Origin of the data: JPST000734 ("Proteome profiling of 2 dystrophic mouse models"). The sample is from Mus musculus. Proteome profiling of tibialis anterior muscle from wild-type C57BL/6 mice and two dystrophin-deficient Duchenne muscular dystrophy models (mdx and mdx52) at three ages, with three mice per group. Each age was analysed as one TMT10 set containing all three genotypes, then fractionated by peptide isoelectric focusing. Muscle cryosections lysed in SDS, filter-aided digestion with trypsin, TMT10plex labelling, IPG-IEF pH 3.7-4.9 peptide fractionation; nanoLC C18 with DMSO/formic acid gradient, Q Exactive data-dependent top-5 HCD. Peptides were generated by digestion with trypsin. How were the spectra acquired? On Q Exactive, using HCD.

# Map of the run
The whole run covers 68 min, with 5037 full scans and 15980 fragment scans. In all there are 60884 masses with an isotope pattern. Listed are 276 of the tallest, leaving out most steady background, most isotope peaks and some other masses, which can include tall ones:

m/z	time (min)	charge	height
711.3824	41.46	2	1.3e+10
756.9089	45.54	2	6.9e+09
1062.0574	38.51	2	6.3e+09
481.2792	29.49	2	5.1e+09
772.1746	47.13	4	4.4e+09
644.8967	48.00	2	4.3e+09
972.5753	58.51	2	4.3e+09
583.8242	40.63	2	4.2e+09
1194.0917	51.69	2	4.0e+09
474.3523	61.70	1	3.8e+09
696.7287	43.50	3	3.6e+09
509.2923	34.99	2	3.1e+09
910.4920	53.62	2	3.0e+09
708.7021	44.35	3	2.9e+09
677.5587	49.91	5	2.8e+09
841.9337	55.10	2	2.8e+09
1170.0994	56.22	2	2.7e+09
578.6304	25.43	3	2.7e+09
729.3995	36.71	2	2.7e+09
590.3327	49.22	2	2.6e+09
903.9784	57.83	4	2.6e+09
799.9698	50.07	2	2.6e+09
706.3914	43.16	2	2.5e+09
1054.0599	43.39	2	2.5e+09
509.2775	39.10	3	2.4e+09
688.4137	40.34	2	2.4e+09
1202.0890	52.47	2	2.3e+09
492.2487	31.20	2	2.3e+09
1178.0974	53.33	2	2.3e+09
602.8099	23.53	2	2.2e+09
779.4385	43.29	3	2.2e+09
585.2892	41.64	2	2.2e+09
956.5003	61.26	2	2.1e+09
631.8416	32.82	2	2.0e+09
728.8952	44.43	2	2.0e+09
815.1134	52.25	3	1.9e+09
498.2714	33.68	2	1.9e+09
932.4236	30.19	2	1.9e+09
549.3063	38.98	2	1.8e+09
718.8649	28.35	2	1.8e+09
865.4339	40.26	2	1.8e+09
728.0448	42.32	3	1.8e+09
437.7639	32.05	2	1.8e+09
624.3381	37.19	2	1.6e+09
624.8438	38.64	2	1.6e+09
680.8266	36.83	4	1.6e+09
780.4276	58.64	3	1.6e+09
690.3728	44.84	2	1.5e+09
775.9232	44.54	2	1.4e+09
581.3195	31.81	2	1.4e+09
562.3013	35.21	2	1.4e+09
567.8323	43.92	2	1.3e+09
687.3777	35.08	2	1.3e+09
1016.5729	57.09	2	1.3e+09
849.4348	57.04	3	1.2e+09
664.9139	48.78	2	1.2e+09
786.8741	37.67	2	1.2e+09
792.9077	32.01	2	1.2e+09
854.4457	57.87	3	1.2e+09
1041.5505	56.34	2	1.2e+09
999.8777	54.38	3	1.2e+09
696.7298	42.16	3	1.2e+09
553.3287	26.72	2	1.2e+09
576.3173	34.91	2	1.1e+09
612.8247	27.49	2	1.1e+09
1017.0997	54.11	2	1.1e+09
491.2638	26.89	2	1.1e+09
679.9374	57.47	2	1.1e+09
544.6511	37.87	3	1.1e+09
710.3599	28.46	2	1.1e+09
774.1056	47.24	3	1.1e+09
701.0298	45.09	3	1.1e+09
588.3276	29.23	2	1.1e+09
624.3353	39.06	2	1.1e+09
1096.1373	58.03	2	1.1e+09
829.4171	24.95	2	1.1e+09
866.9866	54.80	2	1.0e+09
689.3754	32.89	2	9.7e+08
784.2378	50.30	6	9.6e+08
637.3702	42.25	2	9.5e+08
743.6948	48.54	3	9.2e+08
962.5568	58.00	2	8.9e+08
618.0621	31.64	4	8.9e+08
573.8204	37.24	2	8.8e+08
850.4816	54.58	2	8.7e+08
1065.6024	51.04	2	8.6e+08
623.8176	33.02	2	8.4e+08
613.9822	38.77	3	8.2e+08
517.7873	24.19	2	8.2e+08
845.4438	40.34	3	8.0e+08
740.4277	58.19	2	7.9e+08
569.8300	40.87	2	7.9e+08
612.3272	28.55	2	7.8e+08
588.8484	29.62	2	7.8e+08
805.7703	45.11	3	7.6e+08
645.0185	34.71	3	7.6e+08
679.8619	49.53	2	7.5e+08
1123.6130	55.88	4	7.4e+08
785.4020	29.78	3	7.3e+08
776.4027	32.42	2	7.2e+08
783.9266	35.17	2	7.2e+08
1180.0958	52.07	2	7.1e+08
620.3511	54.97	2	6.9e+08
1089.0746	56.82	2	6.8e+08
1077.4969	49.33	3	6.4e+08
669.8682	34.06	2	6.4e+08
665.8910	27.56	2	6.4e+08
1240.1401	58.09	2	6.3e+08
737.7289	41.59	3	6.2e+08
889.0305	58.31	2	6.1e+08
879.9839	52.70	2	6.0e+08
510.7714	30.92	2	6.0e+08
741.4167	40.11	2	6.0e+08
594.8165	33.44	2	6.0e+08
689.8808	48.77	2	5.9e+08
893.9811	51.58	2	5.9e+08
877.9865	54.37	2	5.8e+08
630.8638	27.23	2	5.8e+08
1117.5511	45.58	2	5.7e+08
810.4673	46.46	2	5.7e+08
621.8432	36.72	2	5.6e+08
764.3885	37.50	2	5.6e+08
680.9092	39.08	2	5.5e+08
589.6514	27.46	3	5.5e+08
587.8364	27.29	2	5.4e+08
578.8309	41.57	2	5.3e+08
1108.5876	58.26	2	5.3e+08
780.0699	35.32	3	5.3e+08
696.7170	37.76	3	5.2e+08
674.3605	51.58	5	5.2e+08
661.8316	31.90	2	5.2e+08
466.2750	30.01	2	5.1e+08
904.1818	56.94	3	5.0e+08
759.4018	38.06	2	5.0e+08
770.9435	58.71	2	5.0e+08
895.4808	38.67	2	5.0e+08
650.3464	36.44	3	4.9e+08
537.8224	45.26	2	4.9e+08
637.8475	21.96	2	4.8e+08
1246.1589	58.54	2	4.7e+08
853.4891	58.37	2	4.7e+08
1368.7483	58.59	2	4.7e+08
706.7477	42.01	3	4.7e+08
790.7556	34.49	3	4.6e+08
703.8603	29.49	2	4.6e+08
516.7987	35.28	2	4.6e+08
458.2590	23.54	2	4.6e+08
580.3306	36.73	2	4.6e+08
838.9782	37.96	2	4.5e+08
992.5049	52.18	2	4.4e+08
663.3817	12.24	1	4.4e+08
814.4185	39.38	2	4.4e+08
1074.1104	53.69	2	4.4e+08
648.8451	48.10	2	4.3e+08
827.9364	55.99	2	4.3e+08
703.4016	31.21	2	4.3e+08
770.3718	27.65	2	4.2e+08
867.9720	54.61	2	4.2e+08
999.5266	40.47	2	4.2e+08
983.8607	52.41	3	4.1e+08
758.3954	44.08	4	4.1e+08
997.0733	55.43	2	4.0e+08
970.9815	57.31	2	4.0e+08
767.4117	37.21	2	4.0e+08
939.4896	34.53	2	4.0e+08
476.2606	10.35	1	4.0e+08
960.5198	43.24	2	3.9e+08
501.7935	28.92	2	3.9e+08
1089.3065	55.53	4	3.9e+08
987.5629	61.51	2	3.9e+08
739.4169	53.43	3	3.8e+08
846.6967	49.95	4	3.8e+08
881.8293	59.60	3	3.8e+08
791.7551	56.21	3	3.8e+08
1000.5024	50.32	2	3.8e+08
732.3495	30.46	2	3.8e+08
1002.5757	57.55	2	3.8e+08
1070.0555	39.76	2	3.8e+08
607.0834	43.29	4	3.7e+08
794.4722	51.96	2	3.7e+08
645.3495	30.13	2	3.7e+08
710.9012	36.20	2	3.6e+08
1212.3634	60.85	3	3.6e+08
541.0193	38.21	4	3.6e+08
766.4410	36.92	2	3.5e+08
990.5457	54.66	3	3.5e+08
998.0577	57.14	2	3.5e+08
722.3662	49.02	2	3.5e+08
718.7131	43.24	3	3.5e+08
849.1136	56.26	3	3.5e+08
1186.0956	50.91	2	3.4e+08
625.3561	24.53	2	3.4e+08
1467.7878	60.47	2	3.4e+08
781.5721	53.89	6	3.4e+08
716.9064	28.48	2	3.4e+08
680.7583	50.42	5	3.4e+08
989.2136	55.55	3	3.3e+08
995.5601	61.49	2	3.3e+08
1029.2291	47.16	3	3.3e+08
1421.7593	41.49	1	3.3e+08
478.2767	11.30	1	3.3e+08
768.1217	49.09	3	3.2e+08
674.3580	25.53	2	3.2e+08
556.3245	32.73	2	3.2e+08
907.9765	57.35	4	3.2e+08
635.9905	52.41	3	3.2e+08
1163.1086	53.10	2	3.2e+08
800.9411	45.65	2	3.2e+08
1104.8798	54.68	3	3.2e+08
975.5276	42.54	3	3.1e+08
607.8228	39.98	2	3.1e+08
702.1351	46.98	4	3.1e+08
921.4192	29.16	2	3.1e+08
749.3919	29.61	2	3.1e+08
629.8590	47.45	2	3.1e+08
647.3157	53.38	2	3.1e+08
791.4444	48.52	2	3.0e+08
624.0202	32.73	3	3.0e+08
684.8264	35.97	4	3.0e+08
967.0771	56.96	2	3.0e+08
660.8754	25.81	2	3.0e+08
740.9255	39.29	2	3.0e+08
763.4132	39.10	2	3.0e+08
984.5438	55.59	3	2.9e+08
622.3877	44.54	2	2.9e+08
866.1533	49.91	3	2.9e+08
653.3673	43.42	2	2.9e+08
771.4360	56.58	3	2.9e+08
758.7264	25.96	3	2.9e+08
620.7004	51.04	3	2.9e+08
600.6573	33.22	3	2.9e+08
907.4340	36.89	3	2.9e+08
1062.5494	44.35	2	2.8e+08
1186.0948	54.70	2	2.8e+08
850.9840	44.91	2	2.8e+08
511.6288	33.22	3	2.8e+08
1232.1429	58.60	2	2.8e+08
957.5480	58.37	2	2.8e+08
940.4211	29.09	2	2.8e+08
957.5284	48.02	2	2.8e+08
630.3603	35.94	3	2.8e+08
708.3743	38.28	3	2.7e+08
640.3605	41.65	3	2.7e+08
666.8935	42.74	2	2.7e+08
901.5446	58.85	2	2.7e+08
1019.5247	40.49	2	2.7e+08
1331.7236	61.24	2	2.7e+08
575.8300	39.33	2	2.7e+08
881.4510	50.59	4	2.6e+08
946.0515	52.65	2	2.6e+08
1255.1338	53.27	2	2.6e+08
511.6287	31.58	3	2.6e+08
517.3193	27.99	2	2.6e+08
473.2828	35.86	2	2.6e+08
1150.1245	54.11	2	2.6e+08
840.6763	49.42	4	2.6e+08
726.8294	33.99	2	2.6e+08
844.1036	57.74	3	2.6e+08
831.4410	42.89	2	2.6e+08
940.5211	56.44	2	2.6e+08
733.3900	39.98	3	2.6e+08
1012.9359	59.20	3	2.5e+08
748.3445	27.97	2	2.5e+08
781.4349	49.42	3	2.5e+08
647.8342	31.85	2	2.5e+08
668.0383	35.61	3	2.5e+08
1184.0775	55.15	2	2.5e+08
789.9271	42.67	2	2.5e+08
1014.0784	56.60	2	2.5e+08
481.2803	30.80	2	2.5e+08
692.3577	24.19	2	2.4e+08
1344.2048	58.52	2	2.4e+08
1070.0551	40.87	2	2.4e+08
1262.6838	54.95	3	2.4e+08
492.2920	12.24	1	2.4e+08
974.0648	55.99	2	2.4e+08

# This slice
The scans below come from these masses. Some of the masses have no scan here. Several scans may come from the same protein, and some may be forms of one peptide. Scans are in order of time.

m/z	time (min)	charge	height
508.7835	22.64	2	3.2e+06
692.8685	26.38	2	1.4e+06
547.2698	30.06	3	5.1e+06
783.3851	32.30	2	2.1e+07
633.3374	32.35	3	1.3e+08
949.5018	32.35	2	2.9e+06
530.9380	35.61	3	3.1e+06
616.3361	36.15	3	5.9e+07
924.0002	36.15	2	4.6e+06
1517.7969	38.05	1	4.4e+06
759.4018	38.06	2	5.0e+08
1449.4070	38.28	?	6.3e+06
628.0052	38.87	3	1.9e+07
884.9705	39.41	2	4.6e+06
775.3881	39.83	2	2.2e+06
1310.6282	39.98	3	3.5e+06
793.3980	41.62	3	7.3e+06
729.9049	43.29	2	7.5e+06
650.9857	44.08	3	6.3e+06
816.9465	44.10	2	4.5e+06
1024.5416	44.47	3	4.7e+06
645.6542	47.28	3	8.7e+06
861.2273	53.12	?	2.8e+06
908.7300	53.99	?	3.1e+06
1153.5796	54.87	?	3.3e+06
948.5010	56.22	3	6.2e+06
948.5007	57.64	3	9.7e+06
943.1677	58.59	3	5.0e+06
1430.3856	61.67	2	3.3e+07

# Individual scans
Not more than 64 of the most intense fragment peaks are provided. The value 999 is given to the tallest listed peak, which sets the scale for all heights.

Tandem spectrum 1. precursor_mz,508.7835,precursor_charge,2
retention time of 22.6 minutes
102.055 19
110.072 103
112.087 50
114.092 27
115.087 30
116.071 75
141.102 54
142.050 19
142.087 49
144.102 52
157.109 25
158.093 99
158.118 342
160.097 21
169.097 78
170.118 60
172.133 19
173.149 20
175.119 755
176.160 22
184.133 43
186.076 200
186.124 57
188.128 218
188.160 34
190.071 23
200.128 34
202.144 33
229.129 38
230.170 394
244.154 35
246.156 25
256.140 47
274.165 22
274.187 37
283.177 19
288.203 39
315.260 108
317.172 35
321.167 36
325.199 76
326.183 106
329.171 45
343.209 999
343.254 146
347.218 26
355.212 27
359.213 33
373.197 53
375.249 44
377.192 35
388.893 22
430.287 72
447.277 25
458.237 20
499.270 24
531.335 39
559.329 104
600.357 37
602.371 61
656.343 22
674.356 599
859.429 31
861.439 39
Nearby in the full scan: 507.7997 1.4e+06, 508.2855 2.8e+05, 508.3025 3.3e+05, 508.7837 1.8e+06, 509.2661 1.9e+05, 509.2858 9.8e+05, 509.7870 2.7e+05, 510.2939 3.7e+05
Assignments:
y1 +R	175.12
y2 +A	246.16
y3 +P	343.21
y4 +D	458.24
b1 +[+229.1629]-I	343.25
b2 +S	430.29
b3 +E	559.33
b4 +D	674.36
y1-H2O	157.11
y1-NH3	158.09
y2-NH3	229.13
y3-H2O	325.20
y3-NH3	326.18
b4-H2O	656.34
a1	315.26
a3	531.34
int(PA-CO)	141.10
int(PA)	169.10
Imm-E	102.06
Imm-R-NH3	112.09
cleaved tag	230.17
Call: [+229.1629]-ISEDPAR
P(correct): 0.95
Runners-up: -

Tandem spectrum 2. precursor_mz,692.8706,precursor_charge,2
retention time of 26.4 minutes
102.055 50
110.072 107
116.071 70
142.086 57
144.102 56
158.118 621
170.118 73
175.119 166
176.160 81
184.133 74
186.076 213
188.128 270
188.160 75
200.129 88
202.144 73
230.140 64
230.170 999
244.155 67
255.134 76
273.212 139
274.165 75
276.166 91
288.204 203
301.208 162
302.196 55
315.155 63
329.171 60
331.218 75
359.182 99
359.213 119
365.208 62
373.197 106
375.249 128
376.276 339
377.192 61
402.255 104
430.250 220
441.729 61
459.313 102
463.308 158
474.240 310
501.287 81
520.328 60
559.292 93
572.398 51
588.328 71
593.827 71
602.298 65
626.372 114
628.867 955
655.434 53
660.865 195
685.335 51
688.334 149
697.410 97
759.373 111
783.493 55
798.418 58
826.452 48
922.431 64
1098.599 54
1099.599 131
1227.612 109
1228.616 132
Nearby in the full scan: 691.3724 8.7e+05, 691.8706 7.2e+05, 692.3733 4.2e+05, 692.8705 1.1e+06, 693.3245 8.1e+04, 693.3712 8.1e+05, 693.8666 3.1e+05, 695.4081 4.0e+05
Assignments:
y1 +K[+229.1629]	376.28
y2 +S	463.31
y3 +Y	626.37
y4 +A	697.41
y5 +E	826.45
b1 +[+229.1629]-A	301.21
b2 +E	430.25
b3 +E	559.29
b4 +E	688.33
b5 +A	759.37
b6 +Y	922.43
a1	273.21
a2	402.26
Imm-E	102.06
cleaved tag	230.17
Call: [+229.1629]-AEEEAYSK[+229.1629]
P(correct): 0.99
Runners-up: -

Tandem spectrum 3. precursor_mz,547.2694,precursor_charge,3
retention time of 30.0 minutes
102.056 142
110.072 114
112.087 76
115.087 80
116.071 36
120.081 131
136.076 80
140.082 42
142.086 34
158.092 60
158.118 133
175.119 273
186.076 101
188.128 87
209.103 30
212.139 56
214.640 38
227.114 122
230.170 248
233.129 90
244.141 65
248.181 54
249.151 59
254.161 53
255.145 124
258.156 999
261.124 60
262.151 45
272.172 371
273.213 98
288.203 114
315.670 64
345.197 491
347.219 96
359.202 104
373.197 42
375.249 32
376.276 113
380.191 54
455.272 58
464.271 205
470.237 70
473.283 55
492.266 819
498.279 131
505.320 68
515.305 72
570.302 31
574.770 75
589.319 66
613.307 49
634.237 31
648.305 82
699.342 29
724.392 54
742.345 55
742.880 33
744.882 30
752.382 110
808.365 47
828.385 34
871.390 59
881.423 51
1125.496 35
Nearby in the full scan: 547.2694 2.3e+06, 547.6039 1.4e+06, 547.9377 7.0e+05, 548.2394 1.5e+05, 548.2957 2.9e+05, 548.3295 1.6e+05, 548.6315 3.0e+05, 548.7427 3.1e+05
Assignments:
y1 +R	175.12
y2 +P	272.17
y3^2 +R	214.64
y4 +S	515.31
y4^2	258.16
y5^2 +D	315.67
y6^2 +E	380.19
y9^2 +PYE	574.77
y10^2 +F	648.31
b1 +[+229.1629]-D	345.20
b2 +F	492.27
b3 +P	589.32
b4 +Y	752.38
b5 +E	881.42
b7 +ED	1125.50
y1-NH3	158.09
y2-H2O	254.16
y2-NH3	255.15
y4-NH3	498.28
y4-H2O^2	249.15
y5-NH3	613.31
y6-NH3	742.35
y7-NH3	871.39
a2	464.27
a4	724.39
int(PY-CO)	233.13
int(SR)	244.14
int(PY)	261.12
int(PYEED)	634.24
Imm-E	102.06
Imm-R-NH3	112.09
Imm-F	120.08
Imm-Y	136.08
cleaved tag	230.17
Call: [+229.1629]-DFPYEEDSRPR
P(correct): 0.99
Runners-up: -

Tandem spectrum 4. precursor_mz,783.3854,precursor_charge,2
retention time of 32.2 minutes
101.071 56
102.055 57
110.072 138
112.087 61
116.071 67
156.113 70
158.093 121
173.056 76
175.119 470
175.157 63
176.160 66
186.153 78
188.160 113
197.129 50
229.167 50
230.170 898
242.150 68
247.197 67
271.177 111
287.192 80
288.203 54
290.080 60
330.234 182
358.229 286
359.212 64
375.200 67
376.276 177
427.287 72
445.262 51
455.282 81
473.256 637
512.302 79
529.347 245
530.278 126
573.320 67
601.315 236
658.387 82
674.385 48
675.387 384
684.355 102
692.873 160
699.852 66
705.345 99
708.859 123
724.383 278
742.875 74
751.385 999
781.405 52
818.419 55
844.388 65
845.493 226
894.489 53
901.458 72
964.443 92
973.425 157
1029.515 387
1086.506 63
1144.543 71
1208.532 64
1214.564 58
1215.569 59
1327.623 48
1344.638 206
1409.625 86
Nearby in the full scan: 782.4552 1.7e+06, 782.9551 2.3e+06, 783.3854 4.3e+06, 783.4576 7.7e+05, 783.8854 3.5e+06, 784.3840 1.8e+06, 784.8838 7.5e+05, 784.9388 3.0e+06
Assignments:
y1 +R	175.12
y2 +I	288.20
y4 +LQ	529.35
y5 +E	658.39
y6 +C[+57.0215]	818.42
y10	1208.53
b1 +[+229.1629]-Q	358.23
b2 +D	473.26
b3 +G	530.28
b4 +A	601.32
y1-NH3	158.09
y2-NH3	271.18
y7-CH4SO	901.46
y9-CH4SO	1029.52
y10-CH4SO	1144.54
b5-CH4SO	684.36
b6-CH4SO	844.39
b7-CH4SO	973.43
b8-CH4SO	1086.51
b9-CH4SO	1214.56
a1	330.23
a2	445.26
a4	573.32
parent-CH4SO^2	751.39
Imm-Q	101.07
Imm-E	102.06
Imm-R-NH3	112.09
cleaved tag	230.17
b9-CH4SO+i	1215.57
Call: [+229.1629]-QDGAM[+15.9949]C[+57.0215]ELQIR
P(correct): 0.99
Runners-up: -

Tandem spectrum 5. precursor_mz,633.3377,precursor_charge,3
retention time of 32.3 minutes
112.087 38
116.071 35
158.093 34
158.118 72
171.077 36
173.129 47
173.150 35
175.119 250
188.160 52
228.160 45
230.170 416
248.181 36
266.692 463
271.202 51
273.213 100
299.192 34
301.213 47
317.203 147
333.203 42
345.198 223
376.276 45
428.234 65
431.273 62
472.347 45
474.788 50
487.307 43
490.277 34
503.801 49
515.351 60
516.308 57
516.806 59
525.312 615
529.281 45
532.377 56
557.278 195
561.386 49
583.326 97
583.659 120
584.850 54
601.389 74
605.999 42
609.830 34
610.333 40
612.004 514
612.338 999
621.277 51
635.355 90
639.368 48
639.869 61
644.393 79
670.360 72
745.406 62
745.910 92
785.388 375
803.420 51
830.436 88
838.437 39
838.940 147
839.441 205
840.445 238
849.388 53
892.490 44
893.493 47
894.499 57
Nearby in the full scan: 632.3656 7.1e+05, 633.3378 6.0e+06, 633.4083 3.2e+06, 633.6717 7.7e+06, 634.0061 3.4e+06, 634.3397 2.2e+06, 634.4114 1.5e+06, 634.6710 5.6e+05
Assignments:
y1 +R	175.12
y2 +K[+229.1629]	532.38
y2^2	266.69
y5^2 +SIE	431.27
y6^2 +S	474.79
y7^2 +T	525.31
y9^2 +LD	639.37
b1 +[+229.1629]-D	345.20
b3 +M[+15.9949]E	621.28
b5 +LD	849.39
y1-NH3	158.09
y2-NH3	515.35
y3-NH3	644.39
y7-H2O^2	516.31
b2-CH4SO	428.23
b3-CH4SO	557.28
b4-CH4SO	670.36
b5-CH4SO	785.39
a1	317.20
parent-CH4SO^3	612.00
Imm-R-NH3	112.09
cleaved tag	230.17
y7-H2O^2+i	516.81
parent-CH4SO^3+i	612.34
y9^2+i	639.87
Call: [+229.1629]-DM[+15.9949]ELDTSSIEK[+229.1629]R
P(correct): 0.99
Runners-up: -

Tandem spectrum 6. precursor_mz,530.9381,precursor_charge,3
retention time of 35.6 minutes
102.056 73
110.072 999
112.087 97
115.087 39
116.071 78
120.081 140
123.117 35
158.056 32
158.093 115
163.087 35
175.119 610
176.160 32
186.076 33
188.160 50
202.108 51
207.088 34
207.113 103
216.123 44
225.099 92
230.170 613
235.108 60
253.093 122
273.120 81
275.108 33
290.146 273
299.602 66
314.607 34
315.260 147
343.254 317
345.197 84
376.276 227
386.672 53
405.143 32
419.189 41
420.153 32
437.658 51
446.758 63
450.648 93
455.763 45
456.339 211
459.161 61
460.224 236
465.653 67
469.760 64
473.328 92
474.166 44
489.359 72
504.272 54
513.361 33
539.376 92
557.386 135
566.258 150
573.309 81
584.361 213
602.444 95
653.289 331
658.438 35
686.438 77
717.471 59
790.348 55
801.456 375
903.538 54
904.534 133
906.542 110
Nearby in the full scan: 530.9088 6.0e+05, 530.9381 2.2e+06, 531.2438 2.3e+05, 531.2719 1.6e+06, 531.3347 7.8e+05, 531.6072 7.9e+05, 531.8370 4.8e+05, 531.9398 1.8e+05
Assignments:
y1 +R	175.12
y2 +D	290.15
y3 +E	419.19
y4 +F	566.26
y5 +S	653.29
y6 +H	790.35
b1 +[+229.1629]-I	343.25
b2 +L	456.34
b3 +T	557.39
b5 +ED	801.46
b6^2 +H	469.76
y1-NH3	158.09
y2-NH3	273.12
y6-H2O^2	386.67
b3-H2O	539.38
b7-H2O^2	504.27
a1	315.26
int(HS-H2O)	207.09
int(SF-CO)	207.11
int(HS)	225.10
int(SF)	235.11
int(DH)	253.09
Imm-E	102.06
Imm-H	110.07
Imm-R-NH3	112.09
Imm-F	120.08
cleaved tag	230.17
Call: [+229.1629]-ILTEDHSFEDR
P(correct): 0.99
Runners-up: -

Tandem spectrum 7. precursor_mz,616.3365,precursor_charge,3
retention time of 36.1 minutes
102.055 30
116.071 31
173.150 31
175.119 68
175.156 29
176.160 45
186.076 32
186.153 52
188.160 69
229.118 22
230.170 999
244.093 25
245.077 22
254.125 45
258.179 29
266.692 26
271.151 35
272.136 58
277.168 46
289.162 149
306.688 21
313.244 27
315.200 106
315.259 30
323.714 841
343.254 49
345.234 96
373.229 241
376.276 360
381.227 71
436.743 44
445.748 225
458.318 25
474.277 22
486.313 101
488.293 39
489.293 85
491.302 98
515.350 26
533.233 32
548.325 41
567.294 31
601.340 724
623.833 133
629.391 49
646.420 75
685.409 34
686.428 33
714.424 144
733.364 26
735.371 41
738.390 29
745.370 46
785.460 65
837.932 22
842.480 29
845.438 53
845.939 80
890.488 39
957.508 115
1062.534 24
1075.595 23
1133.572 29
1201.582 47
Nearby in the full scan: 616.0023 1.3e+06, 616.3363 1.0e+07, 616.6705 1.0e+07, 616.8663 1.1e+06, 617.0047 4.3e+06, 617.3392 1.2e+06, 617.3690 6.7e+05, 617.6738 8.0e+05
Assignments:
y1 +K[+229.1629]	376.28
y2^2 +R	266.69
y3 +N	646.42
y3^2	323.71
y4^2 +D	381.23
y5 +E	890.49
y5^2	445.75
y7 +GD	1062.53
y8 +A	1133.57
y8^2	567.29
y9^2 +I	623.83
b1 +[+229.1629]-E[+14.0157]	373.23
b2 +L	486.31
b3 +D	601.34
b4 +I	714.42
b5 +A	785.46
b6 +G	842.48
b7 +D	957.51
b9 +ED	1201.58
y2-NH3	515.35
y2-NH3^2	258.18
y3-NH3	629.39
y3-NH3^2	315.20
y5-H2O^2	436.74
a1	345.23
a2	458.32
a4	686.43
int(LD)	229.12
int(AGD)	244.09
int(DE)	245.08
int(NR)	271.15
Imm-E	102.06
cleaved tag	230.17
Call: [+229.1629]-E[+14.0157]LDIAGDEDNRK[+229.1629]
P(correct): 0.90
Runners-up: -

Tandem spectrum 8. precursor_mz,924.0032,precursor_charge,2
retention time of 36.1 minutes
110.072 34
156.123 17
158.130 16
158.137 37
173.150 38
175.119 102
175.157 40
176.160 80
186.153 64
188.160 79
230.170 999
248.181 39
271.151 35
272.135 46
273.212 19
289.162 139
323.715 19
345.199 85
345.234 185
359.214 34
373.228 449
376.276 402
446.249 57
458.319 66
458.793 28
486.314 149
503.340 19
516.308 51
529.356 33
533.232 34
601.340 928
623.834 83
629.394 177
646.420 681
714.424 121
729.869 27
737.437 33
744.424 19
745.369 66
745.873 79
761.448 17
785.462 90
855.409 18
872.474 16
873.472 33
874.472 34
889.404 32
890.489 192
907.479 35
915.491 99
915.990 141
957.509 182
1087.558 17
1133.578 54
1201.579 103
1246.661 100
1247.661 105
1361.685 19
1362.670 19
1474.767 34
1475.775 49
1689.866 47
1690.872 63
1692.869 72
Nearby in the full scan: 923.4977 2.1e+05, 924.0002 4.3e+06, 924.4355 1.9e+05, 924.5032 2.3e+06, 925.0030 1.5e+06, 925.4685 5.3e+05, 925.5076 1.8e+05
Same neutral mass as scan 7, in a different charge state and at about the same time. Shared peaks include scan 7's b5, b7, b9, y1, y3, y5, y8 and y9^2.
Assignments:
y1 +K[+229.1629]	376.28
y3 +NR	646.42
y4 +D	761.45
y5 +E	890.49
y8 +AGD	1133.58
y9 +I	1246.66
y9^2	623.83
y10 +D	1361.69
y11 +L	1474.77
b1 +[+229.1629]-E[+14.0157]	373.23
b2 +L	486.31
b3 +D	601.34
b4 +I	714.42
b5 +A	785.46
b7 +GD	957.51
b9 +ED	1201.58
y3-NH3	629.39
y4-NH3	744.42
y5-H2O	872.47
a1	345.23
a2	458.32
parent-NH3^2	915.49
int(NR)	271.15
cleaved tag	230.17
parent-NH3^2+i	915.99
y9+i	1247.66
y11+i	1475.78
Call: [+229.1629]-E[+14.0157]LDIAGDEDNRK[+229.1629]
P(correct): 0.90
Runners-up: -

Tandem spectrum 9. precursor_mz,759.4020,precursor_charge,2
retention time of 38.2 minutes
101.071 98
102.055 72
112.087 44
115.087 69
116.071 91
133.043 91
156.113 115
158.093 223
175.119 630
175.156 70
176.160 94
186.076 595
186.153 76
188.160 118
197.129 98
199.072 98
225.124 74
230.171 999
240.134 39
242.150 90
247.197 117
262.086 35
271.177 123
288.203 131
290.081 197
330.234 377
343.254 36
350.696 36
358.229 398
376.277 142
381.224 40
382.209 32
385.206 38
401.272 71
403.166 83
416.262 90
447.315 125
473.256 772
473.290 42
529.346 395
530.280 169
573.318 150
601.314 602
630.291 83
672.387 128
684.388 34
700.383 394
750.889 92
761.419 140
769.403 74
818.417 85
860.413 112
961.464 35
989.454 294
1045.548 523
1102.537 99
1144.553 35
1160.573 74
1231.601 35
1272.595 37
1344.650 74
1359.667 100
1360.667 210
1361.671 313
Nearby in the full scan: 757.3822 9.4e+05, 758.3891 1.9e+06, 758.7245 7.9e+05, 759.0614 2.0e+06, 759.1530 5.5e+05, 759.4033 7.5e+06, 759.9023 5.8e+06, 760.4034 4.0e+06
Assignments:
y1 +R	175.12
y2 +I	288.20
y3 +Q	416.26
y4 +L	529.35
y6 +C[+57.0215]E	818.42
y9 +GAV	1045.55
y10 +D	1160.57
b1 +[+229.1629]-Q	358.23
b2 +D	473.26
b3 +G	530.28
b4 +A	601.31
b5 +V	700.38
b6 +C[+57.0215]	860.41
b7 +E	989.45
b8 +L	1102.54
y1-NH3	158.09
y2-NH3	271.18
a1	330.23
a4	573.32
a5	672.39
a7	961.46
parent-NH3^2	750.89
int(LQ)	242.15
int(C[+57.0215]E-CO)	262.09
int(C[+57.0215]E)	290.08
int(C[+57.0215]EL)	403.17
Imm-Q	101.07
Imm-E	102.06
Imm-R-NH3	112.09
Imm-C(cam)	133.04
cleaved tag	230.17
Call: [+229.1629]-QDGAVC[+57.0215]ELQIR
P(correct): 0.99
Runners-up: -

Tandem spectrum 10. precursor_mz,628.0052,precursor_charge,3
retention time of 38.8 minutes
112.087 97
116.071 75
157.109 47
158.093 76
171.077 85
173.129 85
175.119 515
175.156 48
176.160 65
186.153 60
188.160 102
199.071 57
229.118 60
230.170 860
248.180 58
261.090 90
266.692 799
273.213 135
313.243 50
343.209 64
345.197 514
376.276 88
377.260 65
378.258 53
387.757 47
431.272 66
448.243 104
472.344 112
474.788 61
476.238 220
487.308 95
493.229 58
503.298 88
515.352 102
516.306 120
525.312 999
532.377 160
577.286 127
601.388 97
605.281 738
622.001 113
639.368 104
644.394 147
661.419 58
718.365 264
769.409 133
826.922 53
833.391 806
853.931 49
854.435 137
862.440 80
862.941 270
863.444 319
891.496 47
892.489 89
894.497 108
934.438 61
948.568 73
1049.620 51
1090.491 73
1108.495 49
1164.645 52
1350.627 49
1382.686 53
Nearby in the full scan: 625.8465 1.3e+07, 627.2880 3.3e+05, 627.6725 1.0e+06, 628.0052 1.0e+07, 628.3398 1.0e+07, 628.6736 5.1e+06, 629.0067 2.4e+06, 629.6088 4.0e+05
Relative to scan 5, the neutral mass is about 16.00 Da lighter. The peaks in common include scan 5's b1, y1, y2, y2^2, y5^2, y6^2, y7^2 and y9^2. Shifted by that mass: that scan's b3 to 605.28, b5 to 833.39.
Assignments:
y1 +R	175.12
y2 +K[+229.1629]	532.38
y2^2	266.69
y3 +E	661.42
y4^2 +I	387.76
y5^2 +S	431.27
y6 +S	948.57
y6^2	474.79
y7 +T	1049.62
y7^2	525.31
y8 +D	1164.65
y9^2 +L	639.37
y11^2 +ME	769.41
b1 +[+229.1629]-D	345.20
b2 +M	476.24
b3 +E	605.28
b4 +L	718.37
b5 +D	833.39
b6 +T	934.44
b8 +SS	1108.50
b10 +IE	1350.63
y1-H2O	157.11
y1-NH3	158.09
y2-NH3	515.35
y3-NH3	644.39
y7-H2O^2	516.31
b8-H2O	1090.49
a2	448.24
a3	577.29
parent-H2O^3	622.00
int(LD)	229.12
int(ME)	261.09
int(EK[+229.1629])	487.31
Imm-R-NH3	112.09
cleaved tag	230.17
Call: [+229.1629]-DMELDTSSIEK[+229.1629]R
P(correct): 0.99
Runners-up: -

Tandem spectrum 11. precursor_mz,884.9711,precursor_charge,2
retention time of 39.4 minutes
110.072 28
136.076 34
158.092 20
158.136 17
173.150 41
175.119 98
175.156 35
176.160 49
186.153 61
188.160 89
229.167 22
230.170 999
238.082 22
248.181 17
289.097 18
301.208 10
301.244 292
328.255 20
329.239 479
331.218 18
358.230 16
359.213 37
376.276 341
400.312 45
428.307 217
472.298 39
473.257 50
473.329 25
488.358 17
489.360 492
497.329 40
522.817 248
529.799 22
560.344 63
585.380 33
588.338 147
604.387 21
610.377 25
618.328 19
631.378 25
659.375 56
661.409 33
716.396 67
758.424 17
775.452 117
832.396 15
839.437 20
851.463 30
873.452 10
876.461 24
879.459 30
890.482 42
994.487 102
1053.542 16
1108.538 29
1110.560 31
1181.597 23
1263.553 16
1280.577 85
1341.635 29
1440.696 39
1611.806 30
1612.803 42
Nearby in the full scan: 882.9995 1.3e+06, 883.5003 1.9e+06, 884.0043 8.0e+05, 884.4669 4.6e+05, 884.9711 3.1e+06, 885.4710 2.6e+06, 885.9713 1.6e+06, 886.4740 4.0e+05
Assignments:
y1 +K[+229.1629]	376.28
y2 +I	489.36
y3 +D	604.39
y4 +G	661.41
y5 +N	775.45
y6 +D	890.48
y7 +Y	1053.54
y8 +G	1110.56
y9 +A	1181.60
y10 +C[+57.0215]	1341.64
y11 +V	1440.70
b1 +[+229.1629]-V	329.24
b2 +V	428.31
b3 +C[+57.0215]	588.34
b4 +A	659.38
b5 +G	716.40
b6 +Y	879.46
b7 +D	994.49
b8 +N	1108.54
b10 +GD	1280.58
y5-NH3	758.42
y6-NH3	873.45
b10-NH3	1263.55
a1	301.24
a2	400.31
a3	560.34
a4	631.38
a6	851.46
parent-NH3^2	876.46
int(C[+57.0215]AG)	289.10
Imm-Y	136.08
cleaved tag	230.17
Call: [+229.1629]-VVC[+57.0215]AGYDNGDIK[+229.1629]
P(correct): 0.99
Runners-up: -

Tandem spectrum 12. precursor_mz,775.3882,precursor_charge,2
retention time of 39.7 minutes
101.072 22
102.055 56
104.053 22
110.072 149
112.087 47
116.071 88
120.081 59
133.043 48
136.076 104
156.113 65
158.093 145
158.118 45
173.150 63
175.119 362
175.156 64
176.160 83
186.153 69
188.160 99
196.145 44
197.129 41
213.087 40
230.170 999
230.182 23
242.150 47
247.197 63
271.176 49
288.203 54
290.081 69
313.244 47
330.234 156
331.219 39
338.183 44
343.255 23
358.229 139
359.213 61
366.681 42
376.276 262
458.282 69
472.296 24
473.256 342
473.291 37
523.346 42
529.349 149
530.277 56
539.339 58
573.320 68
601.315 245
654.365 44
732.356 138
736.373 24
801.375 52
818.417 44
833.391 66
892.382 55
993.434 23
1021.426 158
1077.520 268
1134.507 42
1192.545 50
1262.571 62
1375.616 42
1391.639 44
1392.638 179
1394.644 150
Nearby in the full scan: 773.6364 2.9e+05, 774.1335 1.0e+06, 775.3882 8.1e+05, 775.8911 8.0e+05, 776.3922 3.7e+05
Relative to scan 4, this peptide measures about 15.99 Da lighter. Shared peaks include that scan's b1, b2, b3, b4, y1, y2, y4 and y6. Moved by the same mass: scan 4's y10 to 1192.55.
Assignments:
y1 +R	175.12
y2 +I	288.20
y4 +LQ	529.35
y6 +C[+57.0215]E	818.42
y9 +GAM	1077.52
y10 +D	1192.55
b1 +[+229.1629]-Q	358.23
b2 +D	473.26
b3 +G	530.28
b4 +A	601.32
b5 +M	732.36
b6 +C[+57.0215]	892.38
b7 +E	1021.43
b8 +L	1134.51
b9 +Q	1262.57
y1-NH3	158.09
y2-NH3	271.18
a1	330.23
a4	573.32
a7	993.43
Imm-Q	101.07
Imm-E	102.06
Imm-M	104.05
Imm-R-NH3	112.09
Imm-C(cam)	133.04
cleaved tag	230.17
Call: [+229.1629]-QDGAMC[+57.0215]ELQIR
P(correct): 0.99
Runners-up: -

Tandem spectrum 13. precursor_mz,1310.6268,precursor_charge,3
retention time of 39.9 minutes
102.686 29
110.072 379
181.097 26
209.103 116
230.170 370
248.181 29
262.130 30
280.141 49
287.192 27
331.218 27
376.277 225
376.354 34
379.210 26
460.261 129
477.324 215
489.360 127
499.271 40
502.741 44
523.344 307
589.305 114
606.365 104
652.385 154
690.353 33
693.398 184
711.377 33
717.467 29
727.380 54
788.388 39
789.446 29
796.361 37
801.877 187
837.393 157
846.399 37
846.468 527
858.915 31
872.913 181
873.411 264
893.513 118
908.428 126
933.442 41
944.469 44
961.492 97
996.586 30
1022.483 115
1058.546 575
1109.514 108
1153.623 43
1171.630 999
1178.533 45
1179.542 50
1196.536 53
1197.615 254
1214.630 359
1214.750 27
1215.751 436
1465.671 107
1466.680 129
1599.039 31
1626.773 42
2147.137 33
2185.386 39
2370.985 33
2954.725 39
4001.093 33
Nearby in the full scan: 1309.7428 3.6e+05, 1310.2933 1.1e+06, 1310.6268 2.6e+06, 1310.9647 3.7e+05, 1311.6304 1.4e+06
Assignments:
y1 +K[+229.1629]	376.28
y2 +T	477.32
y3 +E	606.37
y4 +S	693.40
y6 +TV	893.51
b1 +[+229.1629]-T	331.22
b2 +E	460.26
b3 +E	589.31
b4 +T	690.35
b8	1022.48
b9 +S	1109.51
b13	1465.67
b14^2 +H	801.88
b15^2 +A	837.39
b16^2 +A	872.91
b17^2 +A	908.43
b6-H2O	846.40
b7-H2O	933.44
b10-H2O	1178.53
int(AHA)	280.14
Imm-H	110.07
cleaved tag	230.17
b16^2+i	873.41
b10-H2O+i	1179.54
b13+i	1466.68
Call: [+229.1629]-TEETSSSASSPTAHAAAWNSVASEESTETVSETK[+229.1629] at M+2
P(correct): 0.85
Runners-up: [+229.1629]-TEETSSSASSPTAHAAAWN[+0.9840]SVASEESTETVSETK[+229.1629] at M+1, probability 0.15
A deamidated peptide is hard to tell from a heavier isotope of the unmodified one.

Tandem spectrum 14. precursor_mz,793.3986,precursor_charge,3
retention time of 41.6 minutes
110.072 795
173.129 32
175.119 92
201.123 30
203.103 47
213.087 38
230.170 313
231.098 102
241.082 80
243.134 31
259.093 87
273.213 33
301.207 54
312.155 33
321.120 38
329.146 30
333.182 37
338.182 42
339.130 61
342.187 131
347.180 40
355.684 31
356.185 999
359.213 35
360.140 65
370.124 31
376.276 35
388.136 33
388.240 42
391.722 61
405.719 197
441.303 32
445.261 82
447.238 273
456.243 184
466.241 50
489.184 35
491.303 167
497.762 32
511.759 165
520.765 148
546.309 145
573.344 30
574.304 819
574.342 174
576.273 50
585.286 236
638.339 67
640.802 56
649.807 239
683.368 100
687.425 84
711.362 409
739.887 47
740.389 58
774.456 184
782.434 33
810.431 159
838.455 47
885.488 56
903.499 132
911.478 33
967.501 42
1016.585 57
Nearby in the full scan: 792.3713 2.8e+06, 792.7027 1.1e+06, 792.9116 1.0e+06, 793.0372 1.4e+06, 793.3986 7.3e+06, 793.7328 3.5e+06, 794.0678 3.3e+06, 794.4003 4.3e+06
Assignments:
y2 +K[+229.1629]D	491.30
y3 +M[+15.9949]	638.34
y5 +SL	838.46
y6 +E	967.50
b1 +[+229.1629]-A	301.21
b2 +S	388.24
b3 +G	445.26
b4 +E	574.30
b5 +H	711.36
b5^2	356.19
b6 +V	810.43
b6^2	405.72
b7 +T	911.48
b7^2	456.24
b8^2 +E	520.77
b9^2 +E	585.29
b10^2 +E	649.81
y3-CH4SO	574.34
y4-CH4SO	687.43
y5-CH4SO	774.46
y6-CH4SO	903.50
y7-CH4SO	1016.59
b5-H2O^2	347.18
b7-H2O^2	447.24
b8-H2O^2	511.76
b10-H2O^2	640.80
a1	273.21
a4	546.31
a5	683.37
a6	782.43
int(VT-CO)	173.13
int(VT)	201.12
int(TE-CO)	203.10
int(TE-H2O)	213.09
int(TE)	231.10
int(EE-H2O)	241.08
int(EI)	243.13
int(EE)	259.09
int(HVT)	338.18
int(TEE)	360.14
int(EEE-H2O)	370.12
int(EEE)	388.14
int(TEEE)	489.18
Imm-H	110.07
cleaved tag	230.17
Call: [+229.1629]-ASGEHVTEEEIESLM[+15.9949]K[+229.1629]D
P(correct): 0.99
Runners-up: -

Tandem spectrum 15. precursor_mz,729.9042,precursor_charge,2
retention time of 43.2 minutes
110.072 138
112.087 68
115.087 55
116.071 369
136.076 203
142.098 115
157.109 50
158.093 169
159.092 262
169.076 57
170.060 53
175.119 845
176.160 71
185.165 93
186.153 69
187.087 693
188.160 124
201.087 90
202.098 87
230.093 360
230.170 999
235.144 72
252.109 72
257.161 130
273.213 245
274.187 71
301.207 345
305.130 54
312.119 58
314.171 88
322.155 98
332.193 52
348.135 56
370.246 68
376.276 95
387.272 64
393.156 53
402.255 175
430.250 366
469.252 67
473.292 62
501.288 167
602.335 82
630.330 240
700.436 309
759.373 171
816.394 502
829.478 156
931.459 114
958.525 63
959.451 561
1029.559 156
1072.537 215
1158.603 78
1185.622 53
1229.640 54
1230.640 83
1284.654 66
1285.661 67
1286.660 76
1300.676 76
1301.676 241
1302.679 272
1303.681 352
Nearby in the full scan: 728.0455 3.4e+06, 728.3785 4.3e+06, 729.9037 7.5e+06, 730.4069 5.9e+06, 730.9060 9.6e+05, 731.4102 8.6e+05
Assignments:
y1 +R	175.12
y2 +V	274.19
y3 +L	387.27
y6 +GE[+14.0157]L	700.44
y7 +E	829.48
y8 +E	958.53
y9 +A	1029.56
y10 +E	1158.60
b1 +[+229.1629]-A	301.21
b2 +E	430.25
b3 +A	501.29
b4 +E	630.33
b5 +E	759.37
b6 +G	816.39
b7 +E[+14.0157]	959.45
b8 +L	1072.54
b9 +L	1185.62
y1-H2O	157.11
y1-NH3	158.09
y2-NH3	257.16
y3-NH3	370.25
a1	273.21
a2	402.26
a3	473.29
a4	602.34
a7	931.46
int(EA)	201.09
int(GE[+14.0157]L)	314.17
Imm-R-NH3	112.09
cleaved tag	230.17
Call: [+229.1629]-AEAEEGE[+14.0157]LLVR
P(correct): 0.90
Runners-up: -

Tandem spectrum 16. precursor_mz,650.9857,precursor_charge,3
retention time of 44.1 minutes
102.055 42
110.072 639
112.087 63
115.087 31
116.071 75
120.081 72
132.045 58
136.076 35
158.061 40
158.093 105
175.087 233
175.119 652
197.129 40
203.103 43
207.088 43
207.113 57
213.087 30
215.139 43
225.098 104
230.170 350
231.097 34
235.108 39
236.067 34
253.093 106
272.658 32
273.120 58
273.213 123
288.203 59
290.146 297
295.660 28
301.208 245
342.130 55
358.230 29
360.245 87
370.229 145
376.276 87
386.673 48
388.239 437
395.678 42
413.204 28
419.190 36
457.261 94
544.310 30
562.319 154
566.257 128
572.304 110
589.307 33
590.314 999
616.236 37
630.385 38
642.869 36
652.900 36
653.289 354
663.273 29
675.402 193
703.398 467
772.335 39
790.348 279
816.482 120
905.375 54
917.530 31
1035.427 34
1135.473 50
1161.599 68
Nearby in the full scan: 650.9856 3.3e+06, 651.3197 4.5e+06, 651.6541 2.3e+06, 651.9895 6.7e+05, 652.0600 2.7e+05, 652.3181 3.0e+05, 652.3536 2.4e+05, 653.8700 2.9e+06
Against scan 6, the neutral mass is about 360.14 Da heavier. Shared peaks include that scan's y1, y2, y3, y4, y5 and y6. Shifted by that mass: that scan's b1 to 703.40 (b4 here), b2 to 816.48 (b5 here), b3 to 917.53 (b6 here), b5 to 1161.60 (b8 here).
Assignments:
y1 +R	175.12
y2 +D	290.15
y3 +E	419.19
y4 +F	566.26
y5 +S	653.29
y6 +H	790.35
y6^2	395.68
y7 +D	905.38
y9 +TE	1135.47
b1 +[+229.1629]-A	301.21
b2 +S	388.24
b3 +W[+15.9949]	590.31
b4 +I	703.40
b5 +L	816.48
b6 +T	917.53
b8 +ED	1161.60
y1-NH3	158.09
y2-NH3	273.12
y6-H2O	772.34
y6-H2O^2	386.67
b2-H2O	370.23
b3-H2O	572.30
a1	273.21
a2	360.25
a3	562.32
a4	675.40
int(LT-H2O)	197.13
int(TE-CO)	203.10
int(HS-H2O)	207.09
int(SF-CO)	207.11
int(TE-H2O)	213.09
int(LT)	215.14
int(HS)	225.10
int(TE)	231.10
int(SF)	235.11
int(DH)	253.09
Imm-E	102.06
Imm-H	110.07
Imm-R-NH3	112.09
Imm-F	120.08
cleaved tag	230.17
Call: [+229.1629]-ASW[+15.9949]ILTEDHSFEDR
P(correct): 0.90
Runners-up: -

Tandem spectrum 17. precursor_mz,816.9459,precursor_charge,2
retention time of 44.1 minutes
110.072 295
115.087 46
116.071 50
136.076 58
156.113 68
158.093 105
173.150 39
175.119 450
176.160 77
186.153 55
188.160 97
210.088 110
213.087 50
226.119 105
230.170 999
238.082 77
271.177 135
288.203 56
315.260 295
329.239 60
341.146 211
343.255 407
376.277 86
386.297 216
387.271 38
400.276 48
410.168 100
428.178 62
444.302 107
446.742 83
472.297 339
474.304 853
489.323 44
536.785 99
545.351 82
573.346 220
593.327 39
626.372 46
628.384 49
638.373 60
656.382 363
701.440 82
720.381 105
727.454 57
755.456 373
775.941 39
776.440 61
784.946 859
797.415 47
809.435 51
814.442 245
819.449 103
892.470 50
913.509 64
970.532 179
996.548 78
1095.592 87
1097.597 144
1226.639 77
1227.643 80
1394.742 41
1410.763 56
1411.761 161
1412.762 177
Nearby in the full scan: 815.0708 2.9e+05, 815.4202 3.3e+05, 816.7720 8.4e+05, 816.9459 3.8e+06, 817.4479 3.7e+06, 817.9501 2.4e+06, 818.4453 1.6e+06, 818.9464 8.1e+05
Assignments:
y1 +R	175.12
y2 +L	288.20
y3 +V	387.27
y4 +S	474.30
y7 +PQD	814.44
y8 +V	913.51
b1 +[+229.1629]-L	343.26
b2 +E	472.30
b3 +T	573.35
b4 +M[+15.9949]	720.38
b5 +V	819.45
y1-NH3	158.09
y2-NH3	271.18
y7-NH3	797.42
y9-CH4SO	996.55
y10-CH4SO	1097.60
y11-CH4SO	1226.64
b4-CH4SO	656.38
b5-CH4SO	755.46
b8-CH4SO	1095.59
a1	315.26
a2	444.30
a3	545.35
parent-CH4SO^2	784.95
int(PQD)	341.15
int(PQDS)	428.18
cleaved tag	230.17
y11-CH4SO+i	1227.64
Call: [+229.1629]-LETM[+15.9949]VPQDSVLR
P(correct): 0.99
Runners-up: -

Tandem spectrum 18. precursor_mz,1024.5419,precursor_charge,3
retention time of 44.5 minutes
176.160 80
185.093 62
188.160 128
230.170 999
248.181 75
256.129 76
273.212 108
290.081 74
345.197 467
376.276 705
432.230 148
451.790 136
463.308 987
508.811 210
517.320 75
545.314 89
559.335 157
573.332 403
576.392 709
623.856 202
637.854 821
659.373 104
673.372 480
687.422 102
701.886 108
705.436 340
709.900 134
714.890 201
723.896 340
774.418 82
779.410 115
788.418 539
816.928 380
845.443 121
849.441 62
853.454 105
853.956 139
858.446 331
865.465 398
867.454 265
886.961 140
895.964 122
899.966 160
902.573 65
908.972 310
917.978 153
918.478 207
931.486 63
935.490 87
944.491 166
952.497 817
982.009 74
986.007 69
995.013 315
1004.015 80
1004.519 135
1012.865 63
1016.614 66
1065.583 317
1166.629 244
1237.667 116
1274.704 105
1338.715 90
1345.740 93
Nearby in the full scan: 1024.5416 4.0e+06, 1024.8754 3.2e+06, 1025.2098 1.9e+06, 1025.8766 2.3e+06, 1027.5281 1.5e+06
Assignments:
y1 +K[+229.1629]	376.28
y2 +S	463.31
y3 +L	576.39
y4 +E	705.44
y5 +C[+57.0215]	865.47
y6 +S	952.50
y7 +L	1065.58
y8 +T	1166.63
y9 +A	1237.67
y10 +T	1338.72
b1 +[+229.1629]-D	345.20
b2 +S	432.23
b3 +L	545.31
b4 +K[+229.1629]	902.57
b4^2	451.79
b5 +N	1016.61
b5^2	508.81
b6^2 +E	573.33
b7 +E	1274.70
b7^2	637.85
b8 +A	1345.74
b8^2	673.37
b9^2 +T	723.90
b10^2 +E	788.42
b11^2 +G	816.93
b12^2 +T	867.45
b13^2 +T	917.98
b15^2 +AT	1004.02
y4-H2O	687.42
b9-H2O^2	714.89
b10-H2O^2	779.41
b12-H2O^2	858.45
b13-H2O^2	908.97
b14-H2O^2	944.49
b15-H2O^2	995.01
a3	517.32
int(C[+57.0215]E)	290.08
cleaved tag	230.17
b13^2+i	918.48
b15^2+i	1004.52
Call: [+229.1629]-DSLK[+229.1629]NEEATEGTTATLSC[+57.0215]ELSK[+229.1629]
P(correct): 0.99
Runners-up: -

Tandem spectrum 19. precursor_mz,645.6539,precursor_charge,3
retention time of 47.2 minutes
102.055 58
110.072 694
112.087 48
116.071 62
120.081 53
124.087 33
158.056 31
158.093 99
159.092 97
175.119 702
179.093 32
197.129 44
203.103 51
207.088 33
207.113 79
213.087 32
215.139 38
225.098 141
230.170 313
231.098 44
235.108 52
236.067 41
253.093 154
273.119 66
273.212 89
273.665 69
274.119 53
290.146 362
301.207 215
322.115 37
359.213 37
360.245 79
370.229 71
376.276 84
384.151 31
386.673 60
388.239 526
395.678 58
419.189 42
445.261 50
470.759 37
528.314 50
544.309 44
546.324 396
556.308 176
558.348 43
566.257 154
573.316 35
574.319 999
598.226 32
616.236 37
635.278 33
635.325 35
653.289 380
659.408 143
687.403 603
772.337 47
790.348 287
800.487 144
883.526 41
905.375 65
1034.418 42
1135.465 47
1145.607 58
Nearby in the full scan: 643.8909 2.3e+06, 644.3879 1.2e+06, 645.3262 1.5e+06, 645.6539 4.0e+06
Relative to scan 16, the neutral mass is about 16.00 Da lighter. Recurring here: that scan's y2, y3, y4, y5, y6, y6^2, y7 and y9. Shifted by that mass: scan 16's b3 to 574.32, b4 to 687.40, b5 to 800.49, b8 to 1145.61.
Assignments:
y1 +R	175.12
y2 +D	290.15
y3 +E	419.19
y4 +F	566.26
y5 +S	653.29
y6 +H	790.35
y6^2	395.68
y7 +D	905.38
y8 +E	1034.42
y9 +T	1135.47
b1 +[+229.1629]-A	301.21
b2 +S	388.24
b3 +W	574.32
b4 +I	687.40
b5 +L	800.49
b8 +TED	1145.61
y1-NH3	158.09
y2-NH3	273.12
y5-H2O	635.28
y6-H2O	772.34
y6-H2O^2	386.67
b2-H2O	370.23
b3-H2O	556.31
b6-H2O	883.53
a1	273.21
a2	360.25
a3	546.32
a4	659.41
int(LT-H2O)	197.13
int(TE-CO)	203.10
int(HS-H2O)	207.09
int(SF-CO)	207.11
int(TE-H2O)	213.09
int(LT)	215.14
int(HS)	225.10
int(TE)	231.10
int(SF)	235.11
int(DH)	253.09
int(SW)	274.12
Imm-E	102.06
Imm-H	110.07
Imm-R-NH3	112.09
Imm-F	120.08
Imm-W	159.09
cleaved tag	230.17
Call: [+229.1629]-ASWILTEDHSFEDR
P(correct): 0.99
Runners-up: -

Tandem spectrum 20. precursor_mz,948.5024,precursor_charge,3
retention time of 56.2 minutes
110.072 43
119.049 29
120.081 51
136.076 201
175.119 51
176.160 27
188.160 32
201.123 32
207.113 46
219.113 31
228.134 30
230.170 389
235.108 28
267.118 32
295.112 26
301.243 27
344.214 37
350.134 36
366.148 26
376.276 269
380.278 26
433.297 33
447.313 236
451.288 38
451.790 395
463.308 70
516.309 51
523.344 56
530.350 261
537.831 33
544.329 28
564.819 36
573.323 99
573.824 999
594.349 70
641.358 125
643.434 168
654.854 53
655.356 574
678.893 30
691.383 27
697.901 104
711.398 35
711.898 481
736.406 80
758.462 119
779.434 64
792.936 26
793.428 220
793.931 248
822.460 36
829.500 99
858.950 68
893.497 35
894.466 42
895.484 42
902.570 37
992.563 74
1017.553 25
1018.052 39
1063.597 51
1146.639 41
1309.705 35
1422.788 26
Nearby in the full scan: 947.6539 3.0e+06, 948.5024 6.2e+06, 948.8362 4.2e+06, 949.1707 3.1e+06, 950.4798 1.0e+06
Assignments:
y1 +K[+229.1629]	376.28
y2 +A	447.31
y3 +M[+15.9949]	594.35
y5 +DI	822.46
y6 +A	893.50
b4	902.57
b4^2	451.79
b5^2 +E	516.31
b6 +D	1146.64
b6^2	573.82
b7 +Y	1309.71
b7^2	655.36
b8 +L	1422.79
b8^2	711.90
b9^2 +Y	793.43
b10^2 +M	858.95
b11^2 +A	894.47
y3-CH4SO	530.35
y4-CH4SO	643.43
y5-CH4SO	758.46
y6-CH4SO	829.50
y7-CH4SO	992.56
y8-CH4SO	1063.60
b6-H2O^2	564.82
int(AY-CO)	207.11
int(AY)	235.11
int(YM-CO)	267.12
int(YM)	295.11
int(YAD)	350.13
int(YMA)	366.15
Imm-Y	136.08
cleaved tag	230.17
b9^2+i	793.93
Call: [+229.1629]-SK[+229.1629]LDEDYLYMAYADIM[+15.9949]AK[+229.1629]
P(correct): 0.99
Runners-up: -

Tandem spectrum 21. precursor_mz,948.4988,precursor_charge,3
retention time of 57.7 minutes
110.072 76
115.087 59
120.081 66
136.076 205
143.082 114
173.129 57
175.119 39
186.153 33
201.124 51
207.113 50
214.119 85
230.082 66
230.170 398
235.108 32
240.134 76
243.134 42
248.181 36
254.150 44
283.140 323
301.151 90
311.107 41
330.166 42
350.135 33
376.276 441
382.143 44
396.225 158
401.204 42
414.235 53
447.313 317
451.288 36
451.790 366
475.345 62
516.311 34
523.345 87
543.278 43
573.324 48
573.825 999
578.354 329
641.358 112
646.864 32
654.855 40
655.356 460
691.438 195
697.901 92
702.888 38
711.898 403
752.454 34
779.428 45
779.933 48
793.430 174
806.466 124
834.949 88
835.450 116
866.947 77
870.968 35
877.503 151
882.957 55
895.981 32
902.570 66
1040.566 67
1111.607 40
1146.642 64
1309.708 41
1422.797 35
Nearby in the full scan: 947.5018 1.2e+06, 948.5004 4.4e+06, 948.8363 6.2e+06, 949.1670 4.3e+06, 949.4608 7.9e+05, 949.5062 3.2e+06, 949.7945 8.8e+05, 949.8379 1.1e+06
Same precursor as scan 20. A modification may sit on another residue here, which would move the fragments between the two sites. Shared peaks include scan 20's b6^2, b7, b7^2, b8, b8^2, b9^2, y1 and y2.
Assignments:
y1 +K[+229.1629]	376.28
y2 +A	447.31
y3 +M	578.35
y4 +I	691.44
y5 +D	806.47
y6 +A	877.50
y7 +Y	1040.57
y8 +A	1111.61
b4	902.57
b4^2	451.79
b5^2 +E	516.31
b6 +D	1146.64
b6^2	573.83
b7 +Y	1309.71
b7^2	655.36
b8 +L	1422.80
b8^2	711.90
b9^2 +Y	793.43
b10^2 +M[+15.9949]	866.95
b8-H2O^2	702.89
int(AY-CO)	207.11
int(AY)	235.11
int(YM[+15.9949])	311.11
int(YAD)	350.14
int(YM[+15.9949]A)	382.14
Imm-Y	136.08
cleaved tag	230.17
Call: [+229.1629]-SK[+229.1629]LDEDYLYM[+15.9949]AYADIMAK[+229.1629]
P(correct): 0.99
Runners-up: -

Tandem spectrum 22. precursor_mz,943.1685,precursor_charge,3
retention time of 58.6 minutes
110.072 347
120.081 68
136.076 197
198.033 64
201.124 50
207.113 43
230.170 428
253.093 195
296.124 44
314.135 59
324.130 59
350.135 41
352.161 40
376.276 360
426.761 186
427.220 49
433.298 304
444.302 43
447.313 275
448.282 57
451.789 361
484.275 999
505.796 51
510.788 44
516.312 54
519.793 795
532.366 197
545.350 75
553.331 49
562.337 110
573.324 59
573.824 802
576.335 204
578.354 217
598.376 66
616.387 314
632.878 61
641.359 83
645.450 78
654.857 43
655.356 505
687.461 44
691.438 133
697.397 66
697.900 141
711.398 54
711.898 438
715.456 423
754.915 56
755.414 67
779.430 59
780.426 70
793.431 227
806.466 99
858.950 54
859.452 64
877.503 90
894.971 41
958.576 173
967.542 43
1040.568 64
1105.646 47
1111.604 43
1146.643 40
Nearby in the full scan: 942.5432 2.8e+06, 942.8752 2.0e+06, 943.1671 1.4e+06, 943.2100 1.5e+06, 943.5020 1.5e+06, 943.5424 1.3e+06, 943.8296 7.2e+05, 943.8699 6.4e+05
Compared with scan 21, this peptide measures about 15.99 Da lighter. Recurring here: that scan's y1, y2, y3, y4, y5, y6, y7 and y8. Moved by the same mass, divided by the ion's charge: that scan's b10^2 to 858.95.
Assignments:
y1 +K[+229.1629]	376.28
y2 +A	447.31
y3 +M	578.35
y4 +I	691.44
y5 +D	806.47
y6 +A	877.50
y7 +Y	1040.57
y8 +A	1111.60
b4^2	451.79
b5^2 +E	516.31
b6 +D	1146.64
b6^2	573.82
b7^2 +Y	655.36
b8^2 +L	711.90
b9^2 +Y	793.43
b10^2 +M	858.95
int(YAD)	350.14
Imm-Y	136.08
cleaved tag	230.17
b10^2+i	859.45
Call: [+229.1629]-SK[+229.1629]LDEDYLYMAYADIMAK[+229.1629]
P(correct): 0.99
Runners-up: -

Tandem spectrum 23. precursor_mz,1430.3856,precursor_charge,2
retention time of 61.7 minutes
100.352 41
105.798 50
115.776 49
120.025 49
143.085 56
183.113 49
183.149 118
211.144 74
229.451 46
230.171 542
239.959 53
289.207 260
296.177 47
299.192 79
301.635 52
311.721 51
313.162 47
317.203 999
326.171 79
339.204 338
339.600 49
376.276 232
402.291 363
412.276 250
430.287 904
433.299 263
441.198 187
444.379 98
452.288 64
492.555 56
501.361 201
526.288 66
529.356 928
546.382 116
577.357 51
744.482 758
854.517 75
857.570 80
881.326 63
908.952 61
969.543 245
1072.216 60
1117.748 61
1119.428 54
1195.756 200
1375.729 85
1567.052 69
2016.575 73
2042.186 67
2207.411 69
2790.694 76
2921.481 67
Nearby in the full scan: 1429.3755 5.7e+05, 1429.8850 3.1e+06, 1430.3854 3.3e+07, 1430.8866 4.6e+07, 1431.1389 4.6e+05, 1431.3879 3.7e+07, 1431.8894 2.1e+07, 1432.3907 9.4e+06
Assignments:
y1 +K[+229.1629]	376.28
y2 +G	433.30
y3 +L	546.38
y5 +PT	744.48
y6 +I	857.57
y9 +PLQ	1195.76
b1 +[+229.1629]-S	317.20
b2 +L	430.29
b3 +V	529.36
b6 +PLD	854.52
b7 +D	969.54
b2-H2O	412.28
a1	289.21
a2	402.29
a3	501.36
int(PL-CO)	183.15
int(PL)	211.14
int(PLD)	326.17
int(PLQ)	339.20
int(PLDD)	441.20
int(LPLQ)	452.29
cleaved tag	230.17
Call: [+229.1629]-SLVPLDDLVGIISLPLQIPTLGK[+229.1629]
P(correct): 0.99
Runners-up: -

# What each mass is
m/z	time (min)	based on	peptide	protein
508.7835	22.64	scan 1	[+229.1629]-ISEDPAR	Ryr1
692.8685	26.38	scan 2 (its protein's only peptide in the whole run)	[+229.1629]-AEEEAYSK[+229.1629]	Irag1 (rests on one peptide)
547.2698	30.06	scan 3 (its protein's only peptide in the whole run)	[+229.1629]-DFPYEEDSRPR	Rbm17 (rests on one peptide)
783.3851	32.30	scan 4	[+229.1629]-QDGAM[+15.9949]C[+57.0215]ELQIR	Obscn
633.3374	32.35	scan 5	[+229.1629]-DM[+15.9949]ELDTSSIEK[+229.1629]R	Ryr1
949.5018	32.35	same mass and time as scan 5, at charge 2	[+229.1629]-DM[+15.9949]ELDTSSIEK[+229.1629]R	Ryr1
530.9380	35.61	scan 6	[+229.1629]-ILTEDHSFEDR	Ryr1
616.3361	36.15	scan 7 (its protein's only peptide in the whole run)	[+229.1629]-E[+14.0157]LDIAGDEDNRK[+229.1629]	Sh3bgr (rests on one peptide)
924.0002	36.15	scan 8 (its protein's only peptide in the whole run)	[+229.1629]-E[+14.0157]LDIAGDEDNRK[+229.1629]	Sh3bgr (rests on one peptide)
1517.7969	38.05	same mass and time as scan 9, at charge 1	[+229.1629]-QDGAVC[+57.0215]ELQIR	Obscn
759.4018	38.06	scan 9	[+229.1629]-QDGAVC[+57.0215]ELQIR	Obscn
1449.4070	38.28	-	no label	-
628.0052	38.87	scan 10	[+229.1629]-DMELDTSSIEK[+229.1629]R	Ryr1
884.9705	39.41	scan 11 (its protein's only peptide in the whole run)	[+229.1629]-VVC[+57.0215]AGYDNGDIK[+229.1629]	Dnaaf10 (rests on one peptide)
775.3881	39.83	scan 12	[+229.1629]-QDGAMC[+57.0215]ELQIR	Obscn
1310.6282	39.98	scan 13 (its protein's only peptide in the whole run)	[+229.1629]-TEETSSSASSPTAHAAAWNSVASEESTETVSETK[+229.1629] at M+2	Tacc2 (rests on one peptide)
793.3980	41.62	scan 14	[+229.1629]-ASGEHVTEEEIESLM[+15.9949]K[+229.1629]D	Tnnc2
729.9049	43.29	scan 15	[+229.1629]-AEAEEGE[+14.0157]LLVR	Ryr1
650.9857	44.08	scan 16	[+229.1629]-ASW[+15.9949]ILTEDHSFEDR	Ryr1
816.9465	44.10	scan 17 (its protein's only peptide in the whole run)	[+229.1629]-LETM[+15.9949]VPQDSVLR	Tacc2 (rests on one peptide)
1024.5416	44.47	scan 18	[+229.1629]-DSLK[+229.1629]NEEATEGTTATLSC[+57.0215]ELSK[+229.1629]	Obscn
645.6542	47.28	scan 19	[+229.1629]-ASWILTEDHSFEDR	Ryr1
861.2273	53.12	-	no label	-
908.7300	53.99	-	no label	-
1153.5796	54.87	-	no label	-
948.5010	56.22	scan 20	[+229.1629]-SK[+229.1629]LDEDYLYMAYADIM[+15.9949]AK[+229.1629]	Ryr1
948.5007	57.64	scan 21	[+229.1629]-SK[+229.1629]LDEDYLYM[+15.9949]AYADIMAK[+229.1629]	Ryr1
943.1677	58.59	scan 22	[+229.1629]-SK[+229.1629]LDEDYLYMAYADIMAK[+229.1629]	Ryr1
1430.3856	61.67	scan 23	[+229.1629]-SLVPLDDLVGIISLPLQIPTLGK[+229.1629]	Ryr1

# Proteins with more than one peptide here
- Scans 1, 5, 6, 10, 15, 16, 19, 20, 21, 22 and 23: 7 peptides of Ryanodine receptor 1 (Ryr1, E9PZQ0). These scans cover residues 2387-2393, 2460-2482, 2944-2955, 3386-3396, 3660-3673 and 3715-3732 of its 5035 residues.
- Scans 4, 9, 12 and 18: 3 peptides of Obscurin (Obscn, A2AAJ9). These scans cover residues 3842-3852, 3886-3907 and 4091-4101 of its 8886 residues.
- Scans 13 and 17: 2 peptides of Transforming, acidic coiled-coil containing protein 2 (Tacc2, E9Q8T1). These scans cover residues 254-265 and 394-427 of its 2879 residues.